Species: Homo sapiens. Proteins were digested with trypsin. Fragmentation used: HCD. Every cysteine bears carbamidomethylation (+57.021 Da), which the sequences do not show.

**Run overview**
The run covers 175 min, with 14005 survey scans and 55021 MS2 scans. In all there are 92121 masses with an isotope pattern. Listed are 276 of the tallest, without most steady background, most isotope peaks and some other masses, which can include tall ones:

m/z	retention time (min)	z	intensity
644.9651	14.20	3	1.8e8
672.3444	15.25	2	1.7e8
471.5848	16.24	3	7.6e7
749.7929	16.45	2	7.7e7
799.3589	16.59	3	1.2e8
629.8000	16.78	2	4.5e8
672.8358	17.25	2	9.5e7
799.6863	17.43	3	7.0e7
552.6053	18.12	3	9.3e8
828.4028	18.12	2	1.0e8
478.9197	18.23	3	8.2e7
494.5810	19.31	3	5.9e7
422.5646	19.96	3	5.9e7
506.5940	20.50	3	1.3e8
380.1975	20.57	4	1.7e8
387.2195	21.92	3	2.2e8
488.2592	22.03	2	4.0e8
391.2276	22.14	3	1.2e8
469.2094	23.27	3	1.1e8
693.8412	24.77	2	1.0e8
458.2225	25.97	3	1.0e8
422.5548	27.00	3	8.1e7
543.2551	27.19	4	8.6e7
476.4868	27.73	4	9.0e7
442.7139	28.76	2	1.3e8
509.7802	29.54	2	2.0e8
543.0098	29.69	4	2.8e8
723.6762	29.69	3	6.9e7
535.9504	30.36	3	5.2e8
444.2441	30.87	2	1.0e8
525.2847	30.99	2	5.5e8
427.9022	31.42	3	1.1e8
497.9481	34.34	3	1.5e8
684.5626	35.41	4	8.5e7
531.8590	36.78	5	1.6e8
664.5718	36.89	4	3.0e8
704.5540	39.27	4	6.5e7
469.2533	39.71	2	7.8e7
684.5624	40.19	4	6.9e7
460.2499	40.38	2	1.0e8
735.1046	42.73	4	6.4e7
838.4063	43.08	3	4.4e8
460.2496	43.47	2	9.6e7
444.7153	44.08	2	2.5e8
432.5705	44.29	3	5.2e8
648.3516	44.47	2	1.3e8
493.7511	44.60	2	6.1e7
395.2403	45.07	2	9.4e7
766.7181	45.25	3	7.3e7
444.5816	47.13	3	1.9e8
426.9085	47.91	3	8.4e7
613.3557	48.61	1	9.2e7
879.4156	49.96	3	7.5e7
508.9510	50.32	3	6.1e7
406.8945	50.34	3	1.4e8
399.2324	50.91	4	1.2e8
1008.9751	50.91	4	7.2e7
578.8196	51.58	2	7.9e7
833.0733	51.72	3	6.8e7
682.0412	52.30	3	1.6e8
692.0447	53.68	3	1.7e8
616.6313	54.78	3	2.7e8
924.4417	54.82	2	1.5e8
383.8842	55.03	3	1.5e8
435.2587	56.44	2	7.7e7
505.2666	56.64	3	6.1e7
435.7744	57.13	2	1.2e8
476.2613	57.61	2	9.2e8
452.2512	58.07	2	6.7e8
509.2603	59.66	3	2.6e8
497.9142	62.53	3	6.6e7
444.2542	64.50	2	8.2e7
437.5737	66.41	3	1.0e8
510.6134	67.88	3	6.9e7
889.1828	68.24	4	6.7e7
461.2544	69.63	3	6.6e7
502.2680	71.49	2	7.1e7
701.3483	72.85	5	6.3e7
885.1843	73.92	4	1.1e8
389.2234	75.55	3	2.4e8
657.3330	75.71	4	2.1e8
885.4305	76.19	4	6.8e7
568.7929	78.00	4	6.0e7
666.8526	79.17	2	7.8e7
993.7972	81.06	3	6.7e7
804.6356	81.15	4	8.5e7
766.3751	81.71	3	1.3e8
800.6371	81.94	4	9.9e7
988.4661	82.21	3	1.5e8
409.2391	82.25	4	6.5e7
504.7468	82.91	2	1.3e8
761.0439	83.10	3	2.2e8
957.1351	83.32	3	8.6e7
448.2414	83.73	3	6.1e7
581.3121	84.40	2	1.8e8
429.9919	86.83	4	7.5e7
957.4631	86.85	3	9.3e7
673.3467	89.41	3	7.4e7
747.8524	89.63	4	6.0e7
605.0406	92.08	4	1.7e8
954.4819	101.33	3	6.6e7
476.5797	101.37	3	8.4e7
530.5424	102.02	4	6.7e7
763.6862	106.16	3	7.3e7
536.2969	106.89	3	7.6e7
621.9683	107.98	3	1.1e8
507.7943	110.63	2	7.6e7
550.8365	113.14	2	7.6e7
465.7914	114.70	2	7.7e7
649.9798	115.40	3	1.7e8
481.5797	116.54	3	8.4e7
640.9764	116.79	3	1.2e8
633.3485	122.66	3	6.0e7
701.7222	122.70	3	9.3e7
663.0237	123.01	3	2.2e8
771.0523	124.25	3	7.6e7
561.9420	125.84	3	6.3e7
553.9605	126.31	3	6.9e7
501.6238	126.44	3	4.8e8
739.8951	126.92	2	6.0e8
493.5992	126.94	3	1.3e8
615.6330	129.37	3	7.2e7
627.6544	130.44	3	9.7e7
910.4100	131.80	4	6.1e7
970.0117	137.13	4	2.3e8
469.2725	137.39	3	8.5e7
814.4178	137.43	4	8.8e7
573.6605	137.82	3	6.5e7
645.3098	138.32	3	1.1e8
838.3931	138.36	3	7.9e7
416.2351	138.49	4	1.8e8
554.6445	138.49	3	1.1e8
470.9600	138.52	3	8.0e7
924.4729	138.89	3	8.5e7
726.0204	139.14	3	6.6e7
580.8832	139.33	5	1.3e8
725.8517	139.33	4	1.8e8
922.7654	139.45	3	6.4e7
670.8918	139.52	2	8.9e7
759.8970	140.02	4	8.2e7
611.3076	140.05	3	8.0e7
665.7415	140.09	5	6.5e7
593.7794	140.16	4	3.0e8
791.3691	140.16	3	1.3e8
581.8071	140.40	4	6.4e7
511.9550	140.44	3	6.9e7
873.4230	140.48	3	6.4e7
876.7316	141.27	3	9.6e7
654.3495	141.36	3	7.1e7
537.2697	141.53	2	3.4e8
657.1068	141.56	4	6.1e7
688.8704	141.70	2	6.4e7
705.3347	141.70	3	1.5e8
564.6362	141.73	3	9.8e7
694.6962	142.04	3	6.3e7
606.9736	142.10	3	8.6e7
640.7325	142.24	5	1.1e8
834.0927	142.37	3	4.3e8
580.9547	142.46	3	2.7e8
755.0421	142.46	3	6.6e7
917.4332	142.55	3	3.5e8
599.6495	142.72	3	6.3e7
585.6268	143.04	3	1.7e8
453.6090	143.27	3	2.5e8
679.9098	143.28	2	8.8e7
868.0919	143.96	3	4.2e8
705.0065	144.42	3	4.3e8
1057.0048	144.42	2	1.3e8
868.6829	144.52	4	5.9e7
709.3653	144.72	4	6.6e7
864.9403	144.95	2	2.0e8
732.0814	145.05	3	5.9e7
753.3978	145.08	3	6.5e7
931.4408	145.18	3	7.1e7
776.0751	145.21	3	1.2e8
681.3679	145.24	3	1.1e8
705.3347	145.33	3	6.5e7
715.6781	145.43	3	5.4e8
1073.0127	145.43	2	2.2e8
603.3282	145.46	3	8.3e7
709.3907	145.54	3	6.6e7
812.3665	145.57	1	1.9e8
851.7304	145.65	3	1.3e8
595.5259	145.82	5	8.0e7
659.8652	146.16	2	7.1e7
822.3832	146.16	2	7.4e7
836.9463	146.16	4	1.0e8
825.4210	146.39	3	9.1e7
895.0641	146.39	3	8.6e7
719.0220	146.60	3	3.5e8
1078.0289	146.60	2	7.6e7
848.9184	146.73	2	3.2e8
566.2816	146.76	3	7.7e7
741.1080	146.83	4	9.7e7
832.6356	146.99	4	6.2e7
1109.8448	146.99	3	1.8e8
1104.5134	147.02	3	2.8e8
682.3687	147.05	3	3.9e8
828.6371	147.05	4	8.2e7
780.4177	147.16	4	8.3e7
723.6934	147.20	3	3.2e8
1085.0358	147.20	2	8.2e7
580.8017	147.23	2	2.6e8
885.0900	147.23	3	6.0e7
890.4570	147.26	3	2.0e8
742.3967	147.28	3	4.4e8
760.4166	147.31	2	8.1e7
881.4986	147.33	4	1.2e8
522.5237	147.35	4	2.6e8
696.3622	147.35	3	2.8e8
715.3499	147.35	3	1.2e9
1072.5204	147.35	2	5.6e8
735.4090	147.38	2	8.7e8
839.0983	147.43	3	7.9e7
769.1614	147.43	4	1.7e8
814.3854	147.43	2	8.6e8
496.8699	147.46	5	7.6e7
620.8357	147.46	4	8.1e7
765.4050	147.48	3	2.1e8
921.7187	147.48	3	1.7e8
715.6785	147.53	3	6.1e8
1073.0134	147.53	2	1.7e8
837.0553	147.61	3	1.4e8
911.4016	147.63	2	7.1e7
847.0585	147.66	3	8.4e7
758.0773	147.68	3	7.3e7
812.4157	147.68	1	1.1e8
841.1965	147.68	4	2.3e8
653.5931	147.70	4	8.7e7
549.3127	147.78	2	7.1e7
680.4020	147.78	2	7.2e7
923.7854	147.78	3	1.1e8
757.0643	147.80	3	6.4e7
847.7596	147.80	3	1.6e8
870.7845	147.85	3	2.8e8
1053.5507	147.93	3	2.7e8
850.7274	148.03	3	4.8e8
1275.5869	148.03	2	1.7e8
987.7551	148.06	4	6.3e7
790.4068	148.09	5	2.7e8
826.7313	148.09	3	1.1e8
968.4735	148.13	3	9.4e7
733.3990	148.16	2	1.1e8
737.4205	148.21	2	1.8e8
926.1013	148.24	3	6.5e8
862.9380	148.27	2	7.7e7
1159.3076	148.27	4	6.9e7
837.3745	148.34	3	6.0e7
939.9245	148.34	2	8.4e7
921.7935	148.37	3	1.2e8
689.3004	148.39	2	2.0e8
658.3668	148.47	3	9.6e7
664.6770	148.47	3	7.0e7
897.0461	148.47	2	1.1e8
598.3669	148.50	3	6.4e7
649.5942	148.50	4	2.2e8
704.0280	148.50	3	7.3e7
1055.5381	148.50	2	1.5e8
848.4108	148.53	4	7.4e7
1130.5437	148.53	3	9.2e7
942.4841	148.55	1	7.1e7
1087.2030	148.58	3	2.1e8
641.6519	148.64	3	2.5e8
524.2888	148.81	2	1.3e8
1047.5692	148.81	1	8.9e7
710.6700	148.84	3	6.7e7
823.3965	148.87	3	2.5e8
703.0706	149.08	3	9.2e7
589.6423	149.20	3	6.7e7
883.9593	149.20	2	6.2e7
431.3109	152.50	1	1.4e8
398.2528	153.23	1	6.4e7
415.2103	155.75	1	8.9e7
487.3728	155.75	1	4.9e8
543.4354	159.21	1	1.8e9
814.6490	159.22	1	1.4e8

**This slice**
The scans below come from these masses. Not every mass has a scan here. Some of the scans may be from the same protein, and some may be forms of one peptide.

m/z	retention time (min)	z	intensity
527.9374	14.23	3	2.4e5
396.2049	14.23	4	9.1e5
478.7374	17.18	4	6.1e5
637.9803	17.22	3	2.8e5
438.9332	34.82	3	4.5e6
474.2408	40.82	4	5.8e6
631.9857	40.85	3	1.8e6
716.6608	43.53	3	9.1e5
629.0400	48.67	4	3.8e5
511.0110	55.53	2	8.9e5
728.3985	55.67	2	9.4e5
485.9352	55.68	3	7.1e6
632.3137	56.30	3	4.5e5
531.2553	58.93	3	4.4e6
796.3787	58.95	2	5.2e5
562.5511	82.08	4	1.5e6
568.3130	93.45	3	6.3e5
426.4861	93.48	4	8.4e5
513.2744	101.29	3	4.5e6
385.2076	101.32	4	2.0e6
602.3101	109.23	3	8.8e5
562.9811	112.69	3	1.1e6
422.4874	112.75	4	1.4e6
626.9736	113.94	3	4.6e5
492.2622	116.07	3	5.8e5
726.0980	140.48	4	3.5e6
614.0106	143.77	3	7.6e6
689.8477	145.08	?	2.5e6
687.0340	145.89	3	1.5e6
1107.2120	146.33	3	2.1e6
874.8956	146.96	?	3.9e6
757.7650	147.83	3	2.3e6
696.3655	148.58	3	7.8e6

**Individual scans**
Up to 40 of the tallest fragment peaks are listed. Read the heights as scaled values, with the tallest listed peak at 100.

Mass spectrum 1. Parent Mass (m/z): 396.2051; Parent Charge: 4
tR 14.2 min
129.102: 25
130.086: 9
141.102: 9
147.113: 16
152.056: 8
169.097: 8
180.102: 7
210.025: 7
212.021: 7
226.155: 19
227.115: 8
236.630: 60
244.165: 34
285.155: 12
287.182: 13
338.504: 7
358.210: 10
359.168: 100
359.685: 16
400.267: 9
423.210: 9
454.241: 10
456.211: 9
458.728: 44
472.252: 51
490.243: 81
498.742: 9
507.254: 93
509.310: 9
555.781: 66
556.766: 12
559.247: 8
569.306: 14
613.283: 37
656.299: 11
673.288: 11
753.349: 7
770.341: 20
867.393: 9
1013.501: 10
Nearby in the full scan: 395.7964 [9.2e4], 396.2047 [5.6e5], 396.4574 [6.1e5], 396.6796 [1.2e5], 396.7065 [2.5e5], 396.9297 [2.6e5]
Peak labels: 359.168 [int. SRD]; 507.254 [y9(2+)]; 490.243 [y13(3+)]; 555.781 [y10(2+)]; 236.630 [b4(2+)]; 472.252 [b4]; 458.728 [y8(2+)]; 244.165 [y2]; 129.102 [y1-18]; 226.155 [y2-18]; 147.113 [y1]; 569.306 [b5]; 285.155 [b5(2+)]; 656.299 [int. PASRED]; 358.210 [y3]; 454.241 [b4-18]; 1013.501 [y9]; 130.086 [y1-17]; 141.102 [int. PA-28]; 498.742 [y9-17(2+)]; 423.210 [y7(2+)]; 456.211 [y4-17]; 169.097 [int. PA]; 338.504 [y9(3+)]
Suggested sequence: LSRDPPASREDNPK - 0.99

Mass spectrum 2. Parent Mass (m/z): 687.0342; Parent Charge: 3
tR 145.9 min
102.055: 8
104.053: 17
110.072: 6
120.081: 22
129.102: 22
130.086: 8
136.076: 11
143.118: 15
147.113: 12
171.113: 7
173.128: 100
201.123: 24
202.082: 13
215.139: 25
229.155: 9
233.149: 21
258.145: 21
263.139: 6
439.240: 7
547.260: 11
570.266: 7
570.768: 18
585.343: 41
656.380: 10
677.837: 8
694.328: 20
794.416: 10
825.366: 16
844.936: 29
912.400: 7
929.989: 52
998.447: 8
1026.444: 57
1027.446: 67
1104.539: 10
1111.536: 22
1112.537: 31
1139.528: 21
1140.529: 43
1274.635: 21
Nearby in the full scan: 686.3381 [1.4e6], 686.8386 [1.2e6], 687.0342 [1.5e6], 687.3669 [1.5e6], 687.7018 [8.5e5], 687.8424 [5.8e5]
Peak labels: 173.128 [a2]; 929.989 [y16(2+)]; 585.343 [y5]; 844.936 [y14(2+)]; 215.139 [int. IT]; 201.123 [b2]; 120.081 [immonium F]; 129.102 [y1-18]; 258.145 [b3]; 104.053 [immonium M]; 143.118 [int. GI-28]; 147.113 [y1]; 656.380 [y6]; 794.416 [y13(2+)]; 102.055 [immonium E]; 130.086 [y1-17]; 171.113 [int. GI]; 439.240 [int. PPML]
Suggested sequence: LSGITEEERQFLAPPMLK - 0.90

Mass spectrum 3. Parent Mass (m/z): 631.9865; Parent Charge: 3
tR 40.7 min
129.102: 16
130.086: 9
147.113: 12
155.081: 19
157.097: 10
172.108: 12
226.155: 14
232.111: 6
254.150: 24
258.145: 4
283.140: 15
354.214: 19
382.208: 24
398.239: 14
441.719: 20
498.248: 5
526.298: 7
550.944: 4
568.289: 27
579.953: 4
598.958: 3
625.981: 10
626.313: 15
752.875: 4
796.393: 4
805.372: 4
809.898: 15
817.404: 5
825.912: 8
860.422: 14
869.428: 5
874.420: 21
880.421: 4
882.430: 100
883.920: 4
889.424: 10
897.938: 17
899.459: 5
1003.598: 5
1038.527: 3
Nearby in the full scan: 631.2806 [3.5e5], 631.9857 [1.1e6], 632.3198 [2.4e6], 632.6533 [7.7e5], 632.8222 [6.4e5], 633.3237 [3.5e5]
Peak labels: 882.430 [b9-17]; 874.420 [b16(2+)]; 441.719 [b9-17(2+)]; 897.938 [y16(2+)]; 129.102 [a2]; 626.313 [p-17(3+)]; 809.898 [b15(2+)]; 860.422 [y15-18(2+)]; 147.113 [y1]; 157.097 [b2]; 625.981 [p-18(3+)]; 889.424 [y16-17(2+)]; 130.086 [y1-17]; 825.912 [y14(2+)]; 498.248 [y8(2+)]; 869.428 [y15(2+)]; 817.404 [y14-17(2+)]; 899.459 [b9]; 752.875 [b14(2+)]; 550.944 [y14(3+)]; 258.145 [y2-18]; 579.953 [y15(3+)]; 1038.527 [b10-17]; 598.958 [y16(3+)]
Suggested sequence: VGSPSSRIDRTNFSNEK - 0.90

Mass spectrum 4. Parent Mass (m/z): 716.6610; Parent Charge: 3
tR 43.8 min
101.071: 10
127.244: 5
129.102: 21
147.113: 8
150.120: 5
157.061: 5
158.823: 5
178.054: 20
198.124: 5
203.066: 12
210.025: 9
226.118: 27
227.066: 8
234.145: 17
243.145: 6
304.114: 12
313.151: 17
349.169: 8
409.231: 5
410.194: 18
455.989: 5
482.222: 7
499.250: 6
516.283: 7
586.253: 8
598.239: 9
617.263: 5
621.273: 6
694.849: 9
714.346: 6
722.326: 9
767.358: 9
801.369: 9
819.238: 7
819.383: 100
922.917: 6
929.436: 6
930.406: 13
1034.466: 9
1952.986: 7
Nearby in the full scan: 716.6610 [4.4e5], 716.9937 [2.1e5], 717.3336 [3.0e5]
Peak labels: 819.383 [y8]; 226.118 [int. PQ]; 129.102 [y1-18]; 410.194 [y8(2+)]; 234.145 [y2]; 313.151 [int. PQS]; 930.406 [y9-17]; 304.114 [b3]; 203.066 [b2]; 101.071 [immonium Q]; 598.239 [b6-18]; 801.369 [y8-18]; 722.326 [y7]; 1034.466 [y10]; 349.169 [y3]; 147.113 [y1]; 621.273 [y6]; 499.250 [int. PSLNS]; 929.436 [y9-18]; 922.917 [y18(2+)]; 198.124 [int. PQ-28]
Suggested sequence: SDTPQSPSLNSSQPTNSADSK - 0.90

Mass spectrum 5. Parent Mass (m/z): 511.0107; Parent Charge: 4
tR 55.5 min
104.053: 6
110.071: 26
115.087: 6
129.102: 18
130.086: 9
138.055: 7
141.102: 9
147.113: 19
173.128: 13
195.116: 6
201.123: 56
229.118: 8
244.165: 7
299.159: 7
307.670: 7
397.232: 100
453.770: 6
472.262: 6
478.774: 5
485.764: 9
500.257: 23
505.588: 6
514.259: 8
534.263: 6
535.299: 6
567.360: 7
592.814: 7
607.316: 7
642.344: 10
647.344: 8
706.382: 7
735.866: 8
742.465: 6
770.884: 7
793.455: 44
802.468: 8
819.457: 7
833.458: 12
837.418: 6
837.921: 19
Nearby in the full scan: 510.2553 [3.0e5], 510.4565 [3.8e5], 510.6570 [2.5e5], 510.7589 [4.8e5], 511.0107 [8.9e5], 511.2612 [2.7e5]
Peak labels: 110.071 [immonium H]; 500.257 [b5]; 147.113 [y1]; 129.102 [y1-18]; 833.458 [y9]; 642.344 [y13(2+)]; 485.764 [y10(2+)]; 130.086 [y1-17]; 514.259 [y15(3+)]; 770.884 [y15(2+)]; 299.159 [b6(2+)]; 592.814 [y12(2+)]; 244.165 [y2]; 472.262 [a5]; 535.299 [y5]
Suggested sequence: AGRSQPCVDVHGLGAHPGPK at M+1 - 0.90

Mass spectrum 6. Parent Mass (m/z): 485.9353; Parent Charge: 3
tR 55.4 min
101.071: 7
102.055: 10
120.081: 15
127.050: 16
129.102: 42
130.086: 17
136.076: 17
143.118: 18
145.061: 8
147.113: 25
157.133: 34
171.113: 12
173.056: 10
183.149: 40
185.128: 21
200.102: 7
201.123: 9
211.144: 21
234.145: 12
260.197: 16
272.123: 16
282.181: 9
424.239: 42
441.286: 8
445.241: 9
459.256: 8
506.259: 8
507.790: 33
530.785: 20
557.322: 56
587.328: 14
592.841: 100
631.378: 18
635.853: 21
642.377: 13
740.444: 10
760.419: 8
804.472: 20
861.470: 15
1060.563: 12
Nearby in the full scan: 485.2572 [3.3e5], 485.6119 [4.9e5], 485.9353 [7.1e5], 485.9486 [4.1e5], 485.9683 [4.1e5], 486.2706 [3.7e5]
Peak labels: 592.841 [y11(2+)]; 557.322 [y10(2+)]; 129.102 [y1-18]; 507.790 [y9(2+)]; 147.113 [y1]; 130.086 [y1-17]; 272.123 [b3]; 642.377 [y12(2+)]; 234.145 [y2]; 173.056 [b2]; 445.241 [y4]; 145.061 [a2]
Suggested sequence: GDVAVVRINSPNSK - 0.99
Likely interfering peptide: LAPLAQTEGGKEIK (3+, m/z 485.61): 185.128 [b2]; 260.197 [y2]; 282.181 [b3]; 631.378 [y6]; 760.419 [y7]; 861.470 [y8]; 1060.563 [y10]

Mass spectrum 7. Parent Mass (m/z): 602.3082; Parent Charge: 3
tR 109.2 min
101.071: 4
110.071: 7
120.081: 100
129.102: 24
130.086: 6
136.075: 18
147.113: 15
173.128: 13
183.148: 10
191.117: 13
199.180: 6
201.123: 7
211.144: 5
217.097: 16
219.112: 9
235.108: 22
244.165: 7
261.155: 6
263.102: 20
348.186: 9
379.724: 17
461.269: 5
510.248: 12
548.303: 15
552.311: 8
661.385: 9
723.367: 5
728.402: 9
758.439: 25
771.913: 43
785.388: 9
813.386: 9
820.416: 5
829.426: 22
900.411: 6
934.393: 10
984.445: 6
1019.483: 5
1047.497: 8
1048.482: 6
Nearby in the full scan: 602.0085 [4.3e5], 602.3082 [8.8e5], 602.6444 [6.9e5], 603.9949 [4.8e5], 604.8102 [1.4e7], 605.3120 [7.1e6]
Peak labels: 120.081 [immonium F]; 771.913 [y16(2+)]; 758.439 [y7]; 129.102 [y1-18]; 235.108 [a2]; 829.426 [y17(2+)]; 263.102 [b2]; 379.724 [y7(2+)]; 147.113 [y1]; 548.303 [y5]; 173.128 [int. LS-28]; 934.393 [b10]; 183.148 [int. LP-28]; 661.385 [y6]; 728.402 [y15(2+)]; 348.186 [y3]; 201.123 [int. LS]; 261.155 [y2]; 130.086 [y1-17]; 461.269 [y4]; 211.144 [int. LP]; 820.416 [y17-18(2+)]
Suggested sequence: FDSGGERGAGLPLSLSNK - 0.99

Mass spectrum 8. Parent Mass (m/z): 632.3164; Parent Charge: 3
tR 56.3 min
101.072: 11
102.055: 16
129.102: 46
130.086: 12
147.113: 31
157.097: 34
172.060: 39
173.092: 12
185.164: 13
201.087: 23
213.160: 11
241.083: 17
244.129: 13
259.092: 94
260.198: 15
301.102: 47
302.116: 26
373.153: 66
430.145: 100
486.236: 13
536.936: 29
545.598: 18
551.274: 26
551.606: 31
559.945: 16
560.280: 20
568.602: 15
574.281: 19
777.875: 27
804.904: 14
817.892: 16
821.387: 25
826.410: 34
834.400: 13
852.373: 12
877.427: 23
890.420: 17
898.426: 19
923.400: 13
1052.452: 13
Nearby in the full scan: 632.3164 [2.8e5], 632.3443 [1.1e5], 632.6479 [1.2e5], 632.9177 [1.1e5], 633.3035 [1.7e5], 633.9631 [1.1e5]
Peak labels: 129.102 [a2]; 826.410 [y14(2+)]; 157.097 [b2]; 551.606 [y14(3+) M+1]; 147.113 [y1]; 777.875 [y13(2+)]; 551.274 [y14(3+)]; 898.426 [y16(2+)]; 102.055 [immonium E]; 817.892 [y14-17(2+)]; 244.129 [b3]; 130.086 [y1-17]
Suggested sequence: VGSPSSRIDRTN[Deamidated]FSNEK - 0.25 or VGSPSSRIDRTNFSN[Deamidated]EK - 0.05 or VGSPSSR[Deamidated]IDRTNFSNEK - 0.05

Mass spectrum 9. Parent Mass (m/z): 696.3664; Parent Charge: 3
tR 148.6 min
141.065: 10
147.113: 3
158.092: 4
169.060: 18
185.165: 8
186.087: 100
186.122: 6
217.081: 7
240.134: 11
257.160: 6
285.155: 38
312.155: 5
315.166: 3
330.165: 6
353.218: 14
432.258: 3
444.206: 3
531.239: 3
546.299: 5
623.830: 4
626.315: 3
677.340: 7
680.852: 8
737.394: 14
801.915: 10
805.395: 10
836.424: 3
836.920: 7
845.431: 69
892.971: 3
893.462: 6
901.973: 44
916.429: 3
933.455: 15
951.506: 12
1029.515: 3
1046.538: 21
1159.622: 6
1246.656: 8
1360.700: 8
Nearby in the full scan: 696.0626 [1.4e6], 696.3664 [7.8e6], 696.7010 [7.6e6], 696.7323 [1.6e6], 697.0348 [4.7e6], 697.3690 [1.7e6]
Peak labels: 186.087 [b2]; 845.431 [y14(2+)]; 901.973 [y15(2+)]; 285.155 [b3]; 1046.538 [y8]; 169.060 [b2-17]; 933.455 [y7]; 737.394 [y12(2+)]; 951.506 [y16(2+)]; 805.395 [y6]; 801.915 [y13(2+)]; 680.852 [y11(2+)]; 1246.656 [y10]; 1360.700 [y11]; 836.920 [y14-17(2+)]; 677.340 [y5]; 217.081 [int. SE]; 330.165 [y5-18(2+)]; 257.160 [a3]; 1159.622 [y9]; 893.462 [y15-17(2+)]; 546.299 [y4]; 158.092 [a2]; 623.830 [y10(2+)]; 836.424 [y14-18(2+)]; 147.113 [y1]; 916.429 [y7-17]; 315.166 [int. LNS]; 1029.515 [y8-17]; 444.206 [int. SELN]; 892.971 [y15-18(2+)]; 432.258 [y3]
Suggested sequence: ANVISELNSILQQMNREK - 0.99

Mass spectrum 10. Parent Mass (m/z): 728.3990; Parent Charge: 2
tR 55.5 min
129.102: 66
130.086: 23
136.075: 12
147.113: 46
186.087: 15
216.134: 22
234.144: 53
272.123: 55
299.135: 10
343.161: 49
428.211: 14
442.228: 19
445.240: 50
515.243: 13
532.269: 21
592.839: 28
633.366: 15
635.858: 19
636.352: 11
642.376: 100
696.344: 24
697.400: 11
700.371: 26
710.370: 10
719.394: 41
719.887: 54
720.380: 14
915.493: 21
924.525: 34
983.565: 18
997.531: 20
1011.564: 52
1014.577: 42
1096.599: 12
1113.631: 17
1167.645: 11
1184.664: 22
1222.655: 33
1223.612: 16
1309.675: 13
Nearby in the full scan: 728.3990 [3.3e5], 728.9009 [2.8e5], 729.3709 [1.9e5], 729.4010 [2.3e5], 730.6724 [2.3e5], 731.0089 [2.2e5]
The same neutral mass as scan 6, in a different charge state and at about the same time. Recurring here: that scan's b3, y1, y2, y4, y11(2+) and y12(2+).
Peak labels: 642.376 [y12(2+)]; 129.102 [y1-18]; 272.123 [b3]; 719.887 [p-17(2+)]; 234.144 [y2]; 1011.564 [b10]; 445.240 [y4]; 343.161 [b4]; 147.113 [y1]; 1014.577 [y9]; 719.394 [p-18(2+)]; 924.525 [b9]; 1222.655 [b12]; 592.839 [y11(2+)]; 130.086 [y1-17]; 1184.664 [y11]; 216.134 [y2-18]; 532.269 [y5]; 915.493 [y8]; 997.531 [y9-17]; 442.228 [b5]; 983.565 [a10]; 1113.631 [y10]; 633.366 [y12-18(2+)]; 428.211 [y4-17]; 1309.675 [b13]; 515.243 [y5-17]; 1096.599 [y10-17]; 697.400 [b7]; 1167.645 [y11-17]; 299.135 [int. NSP]
Suggested sequence: GDVAVVRINSPNSK - 0.99

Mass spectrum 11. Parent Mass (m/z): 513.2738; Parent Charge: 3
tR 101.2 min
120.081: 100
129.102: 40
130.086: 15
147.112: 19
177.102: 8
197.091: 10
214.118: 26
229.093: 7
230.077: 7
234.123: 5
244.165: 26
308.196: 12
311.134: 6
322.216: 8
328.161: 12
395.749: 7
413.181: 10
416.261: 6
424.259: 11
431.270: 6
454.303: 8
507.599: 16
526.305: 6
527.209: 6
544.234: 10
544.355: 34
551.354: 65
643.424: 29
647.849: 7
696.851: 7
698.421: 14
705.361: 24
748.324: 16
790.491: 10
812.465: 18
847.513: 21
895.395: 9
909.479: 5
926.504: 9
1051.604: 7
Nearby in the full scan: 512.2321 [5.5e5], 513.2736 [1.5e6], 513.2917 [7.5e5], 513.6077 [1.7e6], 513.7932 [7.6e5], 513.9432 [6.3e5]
Peak labels: 120.081 [immonium F]; 129.102 [y1-18]; 544.355 [y5]; 643.424 [y6]; 705.361 [y13(2+)]; 847.513 [y8]; 147.112 [y1]; 748.324 [b7]; 507.599 [p-17(3+)]; 130.086 [y1-17]; 424.259 [y8(2+)]; 544.234 [b5]; 790.491 [y7]; 895.395 [b8]; 322.216 [y6(2+)]; 696.851 [y13-17(2+)]; 395.749 [y7(2+)]; 647.849 [y12(2+)]; 230.077 [int. DN]; 1051.604 [y10]; 527.209 [b5-17]; 431.270 [y4]; 526.305 [y10(2+)]
Suggested sequence: KDNEGFGFVLRGAK - 0.99
Likely interfering peptide: VNNFPPLPK (2+, m/z 513.29): 214.118 [b2]; 244.165 [y2]; 328.161 [b3]; 454.303 [y4]; 551.354 [y5]; 698.421 [y6]; 812.465 [y7]; 926.504 [y8]

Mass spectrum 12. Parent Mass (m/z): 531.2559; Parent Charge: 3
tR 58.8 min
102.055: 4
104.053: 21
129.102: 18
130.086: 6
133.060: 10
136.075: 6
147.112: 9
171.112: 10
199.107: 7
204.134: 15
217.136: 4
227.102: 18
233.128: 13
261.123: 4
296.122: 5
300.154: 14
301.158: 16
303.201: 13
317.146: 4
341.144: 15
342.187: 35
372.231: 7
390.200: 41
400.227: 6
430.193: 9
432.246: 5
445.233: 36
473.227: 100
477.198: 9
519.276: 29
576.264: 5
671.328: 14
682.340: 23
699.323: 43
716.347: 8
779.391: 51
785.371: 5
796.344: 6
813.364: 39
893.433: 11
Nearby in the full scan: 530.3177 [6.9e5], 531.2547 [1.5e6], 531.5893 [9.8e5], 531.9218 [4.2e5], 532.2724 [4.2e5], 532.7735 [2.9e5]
Peak labels: 473.227 [b4]; 779.391 [y7]; 699.323 [b6]; 390.200 [y7(2+)]; 813.364 [b7]; 445.233 [a4]; 342.187 [b3]; 519.276 [y5]; 682.340 [y6]; 104.053 [immonium M]; 129.102 [y1-18]; 227.102 [int. PE]; 341.144 [int. PEN]; 204.134 [y2]; 671.328 [a6]; 303.201 [y3]; 233.128 [int. PY-28]; 893.433 [y8]; 147.112 [y1]; 477.198 [int. PYSE]; 199.107 [int. PE-28]; 130.086 [y1-17]; 136.075 [immonium Y]; 796.344 [b7-17]; 432.246 [y4]; 785.371 [a7]; 576.264 [int. PYSEV]; 102.055 [immonium E]; 261.123 [int. PY]
Suggested sequence: RGQMPENPYSEVGK - 0.99

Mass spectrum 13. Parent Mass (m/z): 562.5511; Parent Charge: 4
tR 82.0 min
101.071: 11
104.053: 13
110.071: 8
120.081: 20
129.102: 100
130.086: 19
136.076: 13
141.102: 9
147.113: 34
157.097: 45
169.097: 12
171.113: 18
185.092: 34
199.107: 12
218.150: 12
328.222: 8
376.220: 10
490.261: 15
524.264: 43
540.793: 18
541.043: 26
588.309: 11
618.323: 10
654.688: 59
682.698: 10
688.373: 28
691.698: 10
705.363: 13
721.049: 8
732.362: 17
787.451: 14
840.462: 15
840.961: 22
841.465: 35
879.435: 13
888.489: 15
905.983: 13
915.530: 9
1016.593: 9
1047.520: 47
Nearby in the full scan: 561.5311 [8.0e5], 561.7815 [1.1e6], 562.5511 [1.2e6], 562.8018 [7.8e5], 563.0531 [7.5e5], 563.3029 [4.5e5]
Peak labels: 129.102 [y1-18]; 654.688 [y18(3+)]; 1047.520 [y10]; 157.097 [a2]; 524.264 [y10(2+)]; 147.113 [y1]; 185.092 [b2]; 688.373 [y19(3+)]; 541.043 [y20(4+) M+1]; 120.081 [immonium F]; 130.086 [y1-17]; 171.113 [int. PT-28]; 540.793 [y20(4+)]; 732.362 [y7]; 490.261 [y5]; 879.435 [y8]; 136.076 [immonium Y]; 218.150 [y2]; 169.097 [int. PA]; 199.107 [int. PT]; 101.071 [immonium Q]; 588.309 [y11(2+)]; 618.323 [y6]; 376.220 [y4]; 141.102 [int. PA-28]
Suggested sequence: SPTPRVYGTIKPAFNQNSAAK - 0.99

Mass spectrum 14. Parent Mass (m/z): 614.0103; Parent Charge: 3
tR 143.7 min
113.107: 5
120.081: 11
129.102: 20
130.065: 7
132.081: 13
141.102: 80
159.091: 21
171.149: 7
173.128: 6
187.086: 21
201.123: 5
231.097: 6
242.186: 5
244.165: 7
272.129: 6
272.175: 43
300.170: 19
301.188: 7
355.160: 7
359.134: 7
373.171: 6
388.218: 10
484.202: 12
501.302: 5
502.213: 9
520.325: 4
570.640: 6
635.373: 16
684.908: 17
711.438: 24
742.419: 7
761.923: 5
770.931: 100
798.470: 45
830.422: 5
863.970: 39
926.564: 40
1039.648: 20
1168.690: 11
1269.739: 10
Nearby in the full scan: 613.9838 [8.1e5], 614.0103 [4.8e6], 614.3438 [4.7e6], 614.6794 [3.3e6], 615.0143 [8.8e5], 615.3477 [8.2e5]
Peak labels: 770.931 [y15(2+)]; 798.470 [y8]; 272.175 [a2]; 926.564 [y9]; 863.970 [y16(2+)]; 711.438 [y7]; 159.091 [immonium W]; 129.102 [y1-18]; 1039.648 [y10]; 300.170 [b2]; 684.908 [y13(2+)]; 635.373 [y12(2+)]; 1168.690 [y11]; 388.218 [y4]; 1269.739 [y12]; 244.165 [y2]; 742.419 [y14(2+)]; 359.134 [int. WGD]; 301.188 [y3]; 173.128 [int. VT-28]; 373.171 [int. GDVT]; 231.097 [int. TE]; 501.302 [y5]; 201.123 [int. VT]; 242.186 [int. IK]; 520.325 [y10(2+)]
Suggested sequence: LWGDVTEIKSPILSGPK - 0.99

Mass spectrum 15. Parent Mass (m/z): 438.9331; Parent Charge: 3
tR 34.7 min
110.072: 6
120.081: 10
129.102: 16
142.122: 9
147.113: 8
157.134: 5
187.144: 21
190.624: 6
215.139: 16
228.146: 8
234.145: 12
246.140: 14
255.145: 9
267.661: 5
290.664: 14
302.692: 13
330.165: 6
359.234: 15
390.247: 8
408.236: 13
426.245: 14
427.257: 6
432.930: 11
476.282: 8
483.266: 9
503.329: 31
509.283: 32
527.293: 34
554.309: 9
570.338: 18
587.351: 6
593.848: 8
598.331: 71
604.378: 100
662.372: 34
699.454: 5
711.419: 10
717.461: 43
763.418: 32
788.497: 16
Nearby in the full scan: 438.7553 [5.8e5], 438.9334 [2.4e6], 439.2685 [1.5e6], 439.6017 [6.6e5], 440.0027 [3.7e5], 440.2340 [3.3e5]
Peak labels: 604.378 [y5]; 598.331 [b6]; 717.461 [y6]; 527.293 [b5]; 509.283 [b5-18]; 503.329 [y4]; 187.144 [int. LT-28]; 570.338 [a6]; 215.139 [int. LT]; 788.497 [y7]; 129.102 [y1-18]; 359.234 [y6(2+)]; 426.245 [b4]; 290.664 [b6-18(2+)]; 408.236 [b4-18]; 302.692 [y5(2+)]; 234.145 [y2]; 432.930 [p-18(3+)]; 711.419 [b7]; 255.145 [b5-18(2+)]; 390.247 [y3]; 147.113 [y1]; 228.146 [b2]; 587.351 [y5-17]; 699.454 [y6-18]
Suggested sequence: RAPTTALTLRSK - 0.99

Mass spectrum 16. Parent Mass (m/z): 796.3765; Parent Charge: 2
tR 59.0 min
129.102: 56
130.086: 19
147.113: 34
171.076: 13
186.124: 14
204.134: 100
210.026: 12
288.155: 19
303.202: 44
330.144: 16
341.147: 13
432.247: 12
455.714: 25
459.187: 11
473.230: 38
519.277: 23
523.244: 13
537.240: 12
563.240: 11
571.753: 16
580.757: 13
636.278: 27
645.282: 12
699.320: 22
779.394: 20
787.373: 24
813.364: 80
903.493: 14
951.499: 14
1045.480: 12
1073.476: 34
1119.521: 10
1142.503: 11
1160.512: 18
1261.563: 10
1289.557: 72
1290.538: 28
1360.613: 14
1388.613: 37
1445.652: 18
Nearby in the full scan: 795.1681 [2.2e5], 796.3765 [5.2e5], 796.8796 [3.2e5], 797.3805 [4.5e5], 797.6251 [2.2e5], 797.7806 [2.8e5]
Same neutral mass as scan 12, in a different charge state and at about the same time. Recurring here: scan 12's b6, b7, y1, y2, y3, y4, y5 and y7.
Peak labels: 204.134 [y2]; 813.364 [b7]; 1289.557 [b11]; 129.102 [y1-18]; 303.202 [y3]; 473.230 [b4]; 1388.613 [b12]; 147.113 [y1]; 1073.476 [b9]; 636.278 [b11-18(2+)]; 455.714 [b8(2+)]; 787.373 [p-18(2+)]; 519.277 [y5]; 699.320 [b6]; 779.394 [y7]; 130.086 [y1-17]; 1160.512 [b10]; 1445.652 [b13]; 571.753 [b10-18(2+)]; 1360.613 [y12-18]; 186.124 [y2-18]; 580.757 [b10(2+)]; 341.147 [int. PEN]; 432.247 [y4]; 645.282 [b11(2+)]; 537.240 [b9(2+)]; 1142.503 [b10-18]; 1119.521 [y10]; 1261.563 [a11]
Suggested sequence: RGQMPENPYSEVGK - 0.99

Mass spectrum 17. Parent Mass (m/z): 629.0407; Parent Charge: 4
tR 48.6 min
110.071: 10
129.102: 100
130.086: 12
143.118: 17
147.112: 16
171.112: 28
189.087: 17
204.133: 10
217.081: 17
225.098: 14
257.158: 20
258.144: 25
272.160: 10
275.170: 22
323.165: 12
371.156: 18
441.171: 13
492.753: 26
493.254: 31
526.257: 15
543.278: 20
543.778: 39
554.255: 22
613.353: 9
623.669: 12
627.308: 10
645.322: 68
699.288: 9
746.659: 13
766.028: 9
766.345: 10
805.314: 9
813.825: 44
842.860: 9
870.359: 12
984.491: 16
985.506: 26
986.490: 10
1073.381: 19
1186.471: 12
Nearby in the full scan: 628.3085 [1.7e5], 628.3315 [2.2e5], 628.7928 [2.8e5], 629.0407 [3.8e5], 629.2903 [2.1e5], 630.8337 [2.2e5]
Peak labels: 129.102 [y1-18]; 645.322 [y6]; 813.825 [b14(2+)]; 493.254 [y9-17(2+) M+1]; 492.753 [y9-17(2+)]; 258.144 [y2-17]; 275.170 [y2]; 554.255 [b5]; 257.158 [y2-18]; 371.156 [int. PSAD]; 189.087 [a2]; 217.081 [b2]; 984.491 [y9-17]; 147.112 [y1]; 526.257 [a5]; 225.098 [int. SH]; 441.171 [b4]; 746.659 [b20(3+)]; 130.086 [y1-17]; 323.165 [y6(2+)]; 870.359 [b15(2+)]; 110.071 [immonium H]; 766.345 [b7]; 627.308 [y6-18]; 699.288 [b12(2+)]; 805.314 [b14-17(2+)]; 766.028 [y20(3+)]
Suggested sequence: SESHLPDRDMDNNDLKPSADQK at M+1 - 0.90

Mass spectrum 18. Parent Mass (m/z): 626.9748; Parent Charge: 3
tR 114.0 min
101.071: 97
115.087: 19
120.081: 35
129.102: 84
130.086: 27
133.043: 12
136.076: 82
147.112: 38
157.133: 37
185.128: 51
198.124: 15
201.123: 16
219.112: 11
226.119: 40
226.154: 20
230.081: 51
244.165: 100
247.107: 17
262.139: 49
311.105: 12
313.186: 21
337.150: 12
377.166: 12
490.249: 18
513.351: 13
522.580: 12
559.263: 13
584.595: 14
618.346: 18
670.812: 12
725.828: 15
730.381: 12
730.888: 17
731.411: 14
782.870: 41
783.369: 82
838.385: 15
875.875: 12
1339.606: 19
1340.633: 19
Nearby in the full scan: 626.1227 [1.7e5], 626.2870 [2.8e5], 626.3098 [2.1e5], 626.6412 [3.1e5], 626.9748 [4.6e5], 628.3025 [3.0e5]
Peak labels: 101.071 [immonium Q]; 129.102 [y1-18]; 783.369 [y13(2+) M+1]; 185.128 [b2]; 262.139 [y2]; 782.870 [y13(2+)]; 147.112 [y1]; 157.133 [a2]; 120.081 [immonium F]; 130.086 [y1-17]; 313.186 [b3]; 1339.606 [y11]; 618.346 [y5]; 490.249 [y4]; 725.828 [y12-17(2+)]; 838.385 [y14-17(2+)]; 559.263 [y9-18(2+)]; 377.166 [y3]; 133.043 [immonium C(cam)]
Suggested sequence: LAQPQGFCEDIKLDDK at M+2 - 0.99

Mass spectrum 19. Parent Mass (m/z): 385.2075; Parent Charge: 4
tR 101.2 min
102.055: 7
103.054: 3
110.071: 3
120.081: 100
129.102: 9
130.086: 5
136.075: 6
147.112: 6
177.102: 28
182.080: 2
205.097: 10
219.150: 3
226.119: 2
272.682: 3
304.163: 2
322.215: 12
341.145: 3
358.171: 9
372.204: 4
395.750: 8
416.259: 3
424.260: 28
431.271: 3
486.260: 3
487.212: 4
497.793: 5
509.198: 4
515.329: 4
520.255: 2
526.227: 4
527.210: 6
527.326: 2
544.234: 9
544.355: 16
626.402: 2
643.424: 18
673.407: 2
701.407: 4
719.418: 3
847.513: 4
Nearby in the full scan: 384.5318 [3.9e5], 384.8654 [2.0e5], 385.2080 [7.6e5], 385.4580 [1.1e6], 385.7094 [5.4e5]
The same neutral mass as scan 11, at another charge and at about the same time. The peaks in common include scan 11's y1, y4, y5, y6, y6(2+), y7(2+), y8 and y8(2+).
Peak labels: 120.081 [immonium F]; 177.102 [int. GF-28]; 424.260 [y8(2+)]; 643.424 [y6]; 544.355 [y5]; 322.215 [y6(2+)]; 205.097 [int. GF]; 544.234 [b5]; 129.102 [y1-18]; 358.171 [b3]; 395.750 [y7(2+)]; 102.055 [immonium E]; 147.112 [y1]; 527.210 [b5-17]; 497.793 [y9(2+)]; 130.086 [y1-17]; 487.212 [b4]; 847.513 [y8]; 526.227 [b5-18]; 341.145 [b3-17]; 431.271 [y4]; 272.682 [y5(2+)]; 626.402 [y6-17]; 226.119 [b2-18]; 527.326 [y5-17]; 304.163 [int. GFV]
Suggested sequence: KDNEGFGFVLRGAK - 0.99

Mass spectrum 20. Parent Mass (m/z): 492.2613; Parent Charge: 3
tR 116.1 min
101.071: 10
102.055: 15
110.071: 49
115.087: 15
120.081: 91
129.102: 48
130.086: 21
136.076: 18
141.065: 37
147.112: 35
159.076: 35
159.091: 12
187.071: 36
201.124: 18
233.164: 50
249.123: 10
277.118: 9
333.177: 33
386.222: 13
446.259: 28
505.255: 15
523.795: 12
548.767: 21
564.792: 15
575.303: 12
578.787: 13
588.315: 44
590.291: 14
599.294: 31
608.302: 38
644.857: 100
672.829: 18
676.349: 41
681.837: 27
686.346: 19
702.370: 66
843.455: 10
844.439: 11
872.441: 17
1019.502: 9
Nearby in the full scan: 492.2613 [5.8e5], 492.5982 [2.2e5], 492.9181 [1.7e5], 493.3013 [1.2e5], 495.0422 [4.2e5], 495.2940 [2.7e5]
Peak labels: 644.857 [y11(2+)]; 702.370 [y12(2+)]; 129.102 [y1-18]; 588.315 [y10(2+)]; 676.349 [y6]; 187.071 [b2]; 147.112 [y1]; 159.076 [a2]; 333.177 [y3]; 446.259 [y4]; 130.086 [y1-17]; 686.346 [b6]; 102.055 [immonium E]; 523.795 [y9(2+)]; 575.303 [y5]
Suggested sequence: ADIERTITELGEK - 0.99

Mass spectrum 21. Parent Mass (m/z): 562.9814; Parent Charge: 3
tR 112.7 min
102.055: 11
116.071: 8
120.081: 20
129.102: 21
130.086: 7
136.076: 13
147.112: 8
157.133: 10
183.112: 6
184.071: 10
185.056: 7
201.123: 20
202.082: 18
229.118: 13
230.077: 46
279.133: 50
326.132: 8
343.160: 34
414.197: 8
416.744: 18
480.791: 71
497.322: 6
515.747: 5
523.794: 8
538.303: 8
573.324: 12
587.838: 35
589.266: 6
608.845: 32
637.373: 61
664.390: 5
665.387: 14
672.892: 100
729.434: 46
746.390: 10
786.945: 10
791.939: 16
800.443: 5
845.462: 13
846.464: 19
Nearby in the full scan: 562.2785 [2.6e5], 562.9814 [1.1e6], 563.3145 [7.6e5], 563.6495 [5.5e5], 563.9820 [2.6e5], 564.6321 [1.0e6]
Peak labels: 672.892 [y12(2+)]; 480.791 [y8(2+)]; 637.373 [y11(2+)]; 729.434 [y13(2+)]; 230.077 [b2]; 587.838 [y10(2+)]; 343.160 [b3]; 129.102 [y1-18]; 201.123 [int. DL-28]; 202.082 [a2]; 229.118 [int. DL]; 786.945 [y14(2+)]; 147.112 [y1]; 538.303 [y9(2+)]; 414.197 [b4]; 326.132 [b3-17]; 130.086 [y1-17]
Suggested sequence: NDLAVVDVRIGMTRK - 0.99

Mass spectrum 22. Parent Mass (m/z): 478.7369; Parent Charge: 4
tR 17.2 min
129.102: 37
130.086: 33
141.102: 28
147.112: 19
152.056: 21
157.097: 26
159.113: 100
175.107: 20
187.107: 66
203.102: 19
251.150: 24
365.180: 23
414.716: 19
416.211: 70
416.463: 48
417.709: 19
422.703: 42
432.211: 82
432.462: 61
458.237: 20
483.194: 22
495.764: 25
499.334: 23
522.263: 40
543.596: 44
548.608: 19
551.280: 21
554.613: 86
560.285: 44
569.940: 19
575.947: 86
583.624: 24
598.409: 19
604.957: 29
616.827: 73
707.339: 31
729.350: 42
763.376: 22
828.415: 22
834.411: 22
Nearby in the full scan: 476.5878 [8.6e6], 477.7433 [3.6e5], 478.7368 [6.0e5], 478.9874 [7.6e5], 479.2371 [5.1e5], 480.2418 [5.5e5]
Peak labels: 159.113 [a2]; 575.947 [y15(3+)]; 432.211 [y15(4+)]; 187.107 [b2]; 432.462 [y15(4+) M+1]; 543.596 [y14(3+)]; 129.102 [y1-18]; 130.086 [y1-17]; 604.957 [y16(3+)]; 834.411 [y7-64]; 763.376 [y6-64]; 147.112 [y1]
Suggested sequence: VSPATRSDTVATM[Oxidation]M[Oxidation]REK - 0.90

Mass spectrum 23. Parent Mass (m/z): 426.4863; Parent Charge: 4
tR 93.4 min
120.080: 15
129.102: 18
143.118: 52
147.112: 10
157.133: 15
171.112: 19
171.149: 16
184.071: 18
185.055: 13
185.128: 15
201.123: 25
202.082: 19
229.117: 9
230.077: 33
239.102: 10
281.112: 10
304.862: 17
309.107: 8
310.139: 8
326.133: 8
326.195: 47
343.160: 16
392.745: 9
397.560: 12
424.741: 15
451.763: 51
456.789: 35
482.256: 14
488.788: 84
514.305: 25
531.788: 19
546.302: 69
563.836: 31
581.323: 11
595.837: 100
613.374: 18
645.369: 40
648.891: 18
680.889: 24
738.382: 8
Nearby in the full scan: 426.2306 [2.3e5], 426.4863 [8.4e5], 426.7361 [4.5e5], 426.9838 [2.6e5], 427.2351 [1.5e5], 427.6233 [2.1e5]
Against scan 21, the neutral mass is about 15.99 Da heavier. The peaks in common include that scan's b2, b3 and y1. Moved by the same mass, divided by the ion's charge: that scan's y8(2+) to 488.788, y9(2+) to 546.302, y10(2+) to 595.837, y11(2+) to 645.369, y12(2+) to 680.889.
Peak labels: 595.837 [y10(2+)]; 488.788 [y8(2+)]; 546.302 [y9(2+)]; 143.118 [int. AV-28]; 326.195 [y8(3+)]; 645.369 [y11(2+)]; 456.789 [y8-64(2+)]; 230.077 [b2]; 563.836 [y10-64(2+)]; 201.123 [int. DL-28]; 514.305 [y9-64(2+)]; 680.889 [y12(2+)]; 171.112 [int. AV]; 202.082 [a2]; 129.102 [y1-18]; 648.891 [y12-64(2+)]; 613.374 [y11-64(2+)]; 343.160 [b3]; 185.128 [int. LA]; 157.133 [int. LA-28]; 397.560 [y10(3+)]; 147.112 [y1]; 229.117 [int. DL]; 326.133 [b3-17]
Suggested sequence: NDLAVVDVRIGM[Oxidation]TRK - 0.99

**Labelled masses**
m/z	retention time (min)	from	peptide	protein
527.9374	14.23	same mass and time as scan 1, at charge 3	LSRDPPASREDNPK	JCAD
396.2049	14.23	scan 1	LSRDPPASREDNPK	JCAD
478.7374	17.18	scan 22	VSPATRSDTVATM[Oxidation]M[Oxidation]REK	SHANK2
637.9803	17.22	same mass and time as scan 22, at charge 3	VSPATRSDTVATM[Oxidation]M[Oxidation]REK	SHANK2
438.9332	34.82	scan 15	RAPTTALTLRSK	SHANK2
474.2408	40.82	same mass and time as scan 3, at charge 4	VGSPSSRIDRTNFSNEK	ACYP2
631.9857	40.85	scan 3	VGSPSSRIDRTNFSNEK	ACYP2
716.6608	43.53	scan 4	SDTPQSPSLNSSQPTNSADSK	SHANK2
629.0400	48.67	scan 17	SESHLPDRDMDNNDLKPSADQK at M+1	JCAD
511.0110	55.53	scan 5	AGRSQPCVDVHGLGAHPGPK at M+1	JCAD
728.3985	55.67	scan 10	GDVAVVRINSPNSK	HADHA
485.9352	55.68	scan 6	GDVAVVRINSPNSK	HADHA
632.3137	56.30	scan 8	VGSPSSRIDRTN[Deamidated]FSNEK (only a guess)	ACYP2, if the peptide is right
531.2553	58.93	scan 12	RGQMPENPYSEVGK	SHANK2
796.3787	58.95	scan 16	RGQMPENPYSEVGK	SHANK2
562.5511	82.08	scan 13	SPTPRVYGTIKPAFNQNSAAK	SHANK2
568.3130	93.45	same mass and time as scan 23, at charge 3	NDLAVVDVRIGM[Oxidation]TRK	NCL
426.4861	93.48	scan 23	NDLAVVDVRIGM[Oxidation]TRK	NCL
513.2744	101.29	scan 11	KDNEGFGFVLRGAK	SHANK2
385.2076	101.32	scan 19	KDNEGFGFVLRGAK	SHANK2
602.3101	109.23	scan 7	FDSGGERGAGLPLSLSNK	JCAD
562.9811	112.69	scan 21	NDLAVVDVRIGMTRK	NCL
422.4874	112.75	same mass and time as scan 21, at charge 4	NDLAVVDVRIGMTRK	NCL
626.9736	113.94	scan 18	LAQPQGFCEDIKLDDK at M+2	JCAD
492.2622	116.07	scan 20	ADIERTITELGEK	DLST
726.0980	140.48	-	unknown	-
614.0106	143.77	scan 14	LWGDVTEIKSPILSGPK	SHANK2
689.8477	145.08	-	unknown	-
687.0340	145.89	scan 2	LSGITEEERQFLAPPMLK	SHANK2
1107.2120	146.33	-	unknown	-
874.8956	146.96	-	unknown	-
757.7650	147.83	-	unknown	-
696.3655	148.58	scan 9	ANVISELNSILQQMNREK	SHANK2

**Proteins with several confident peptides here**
- Scans 1, 5, 7, 17 and 18: 5 peptides of Junctional cadherin 5-associated protein (JCAD, Q9P266). These scans cover residues 15-28, 436-451, 589-610, 779-798 and 1022-1039 of its 1359 residues.
- Scans 2, 4, 9, 11, 12, 13, 14, 15, 16, 19 and 22: 9 peptides of SH3 and multiple ankyrin repeat domains protein 2 (SHANK2, Q9UPX8). These scans cover residues 632-645, 739-750, 856-873, 911-948, 981-994, 1443-1463 and 1604-1638 of its 1849 residues.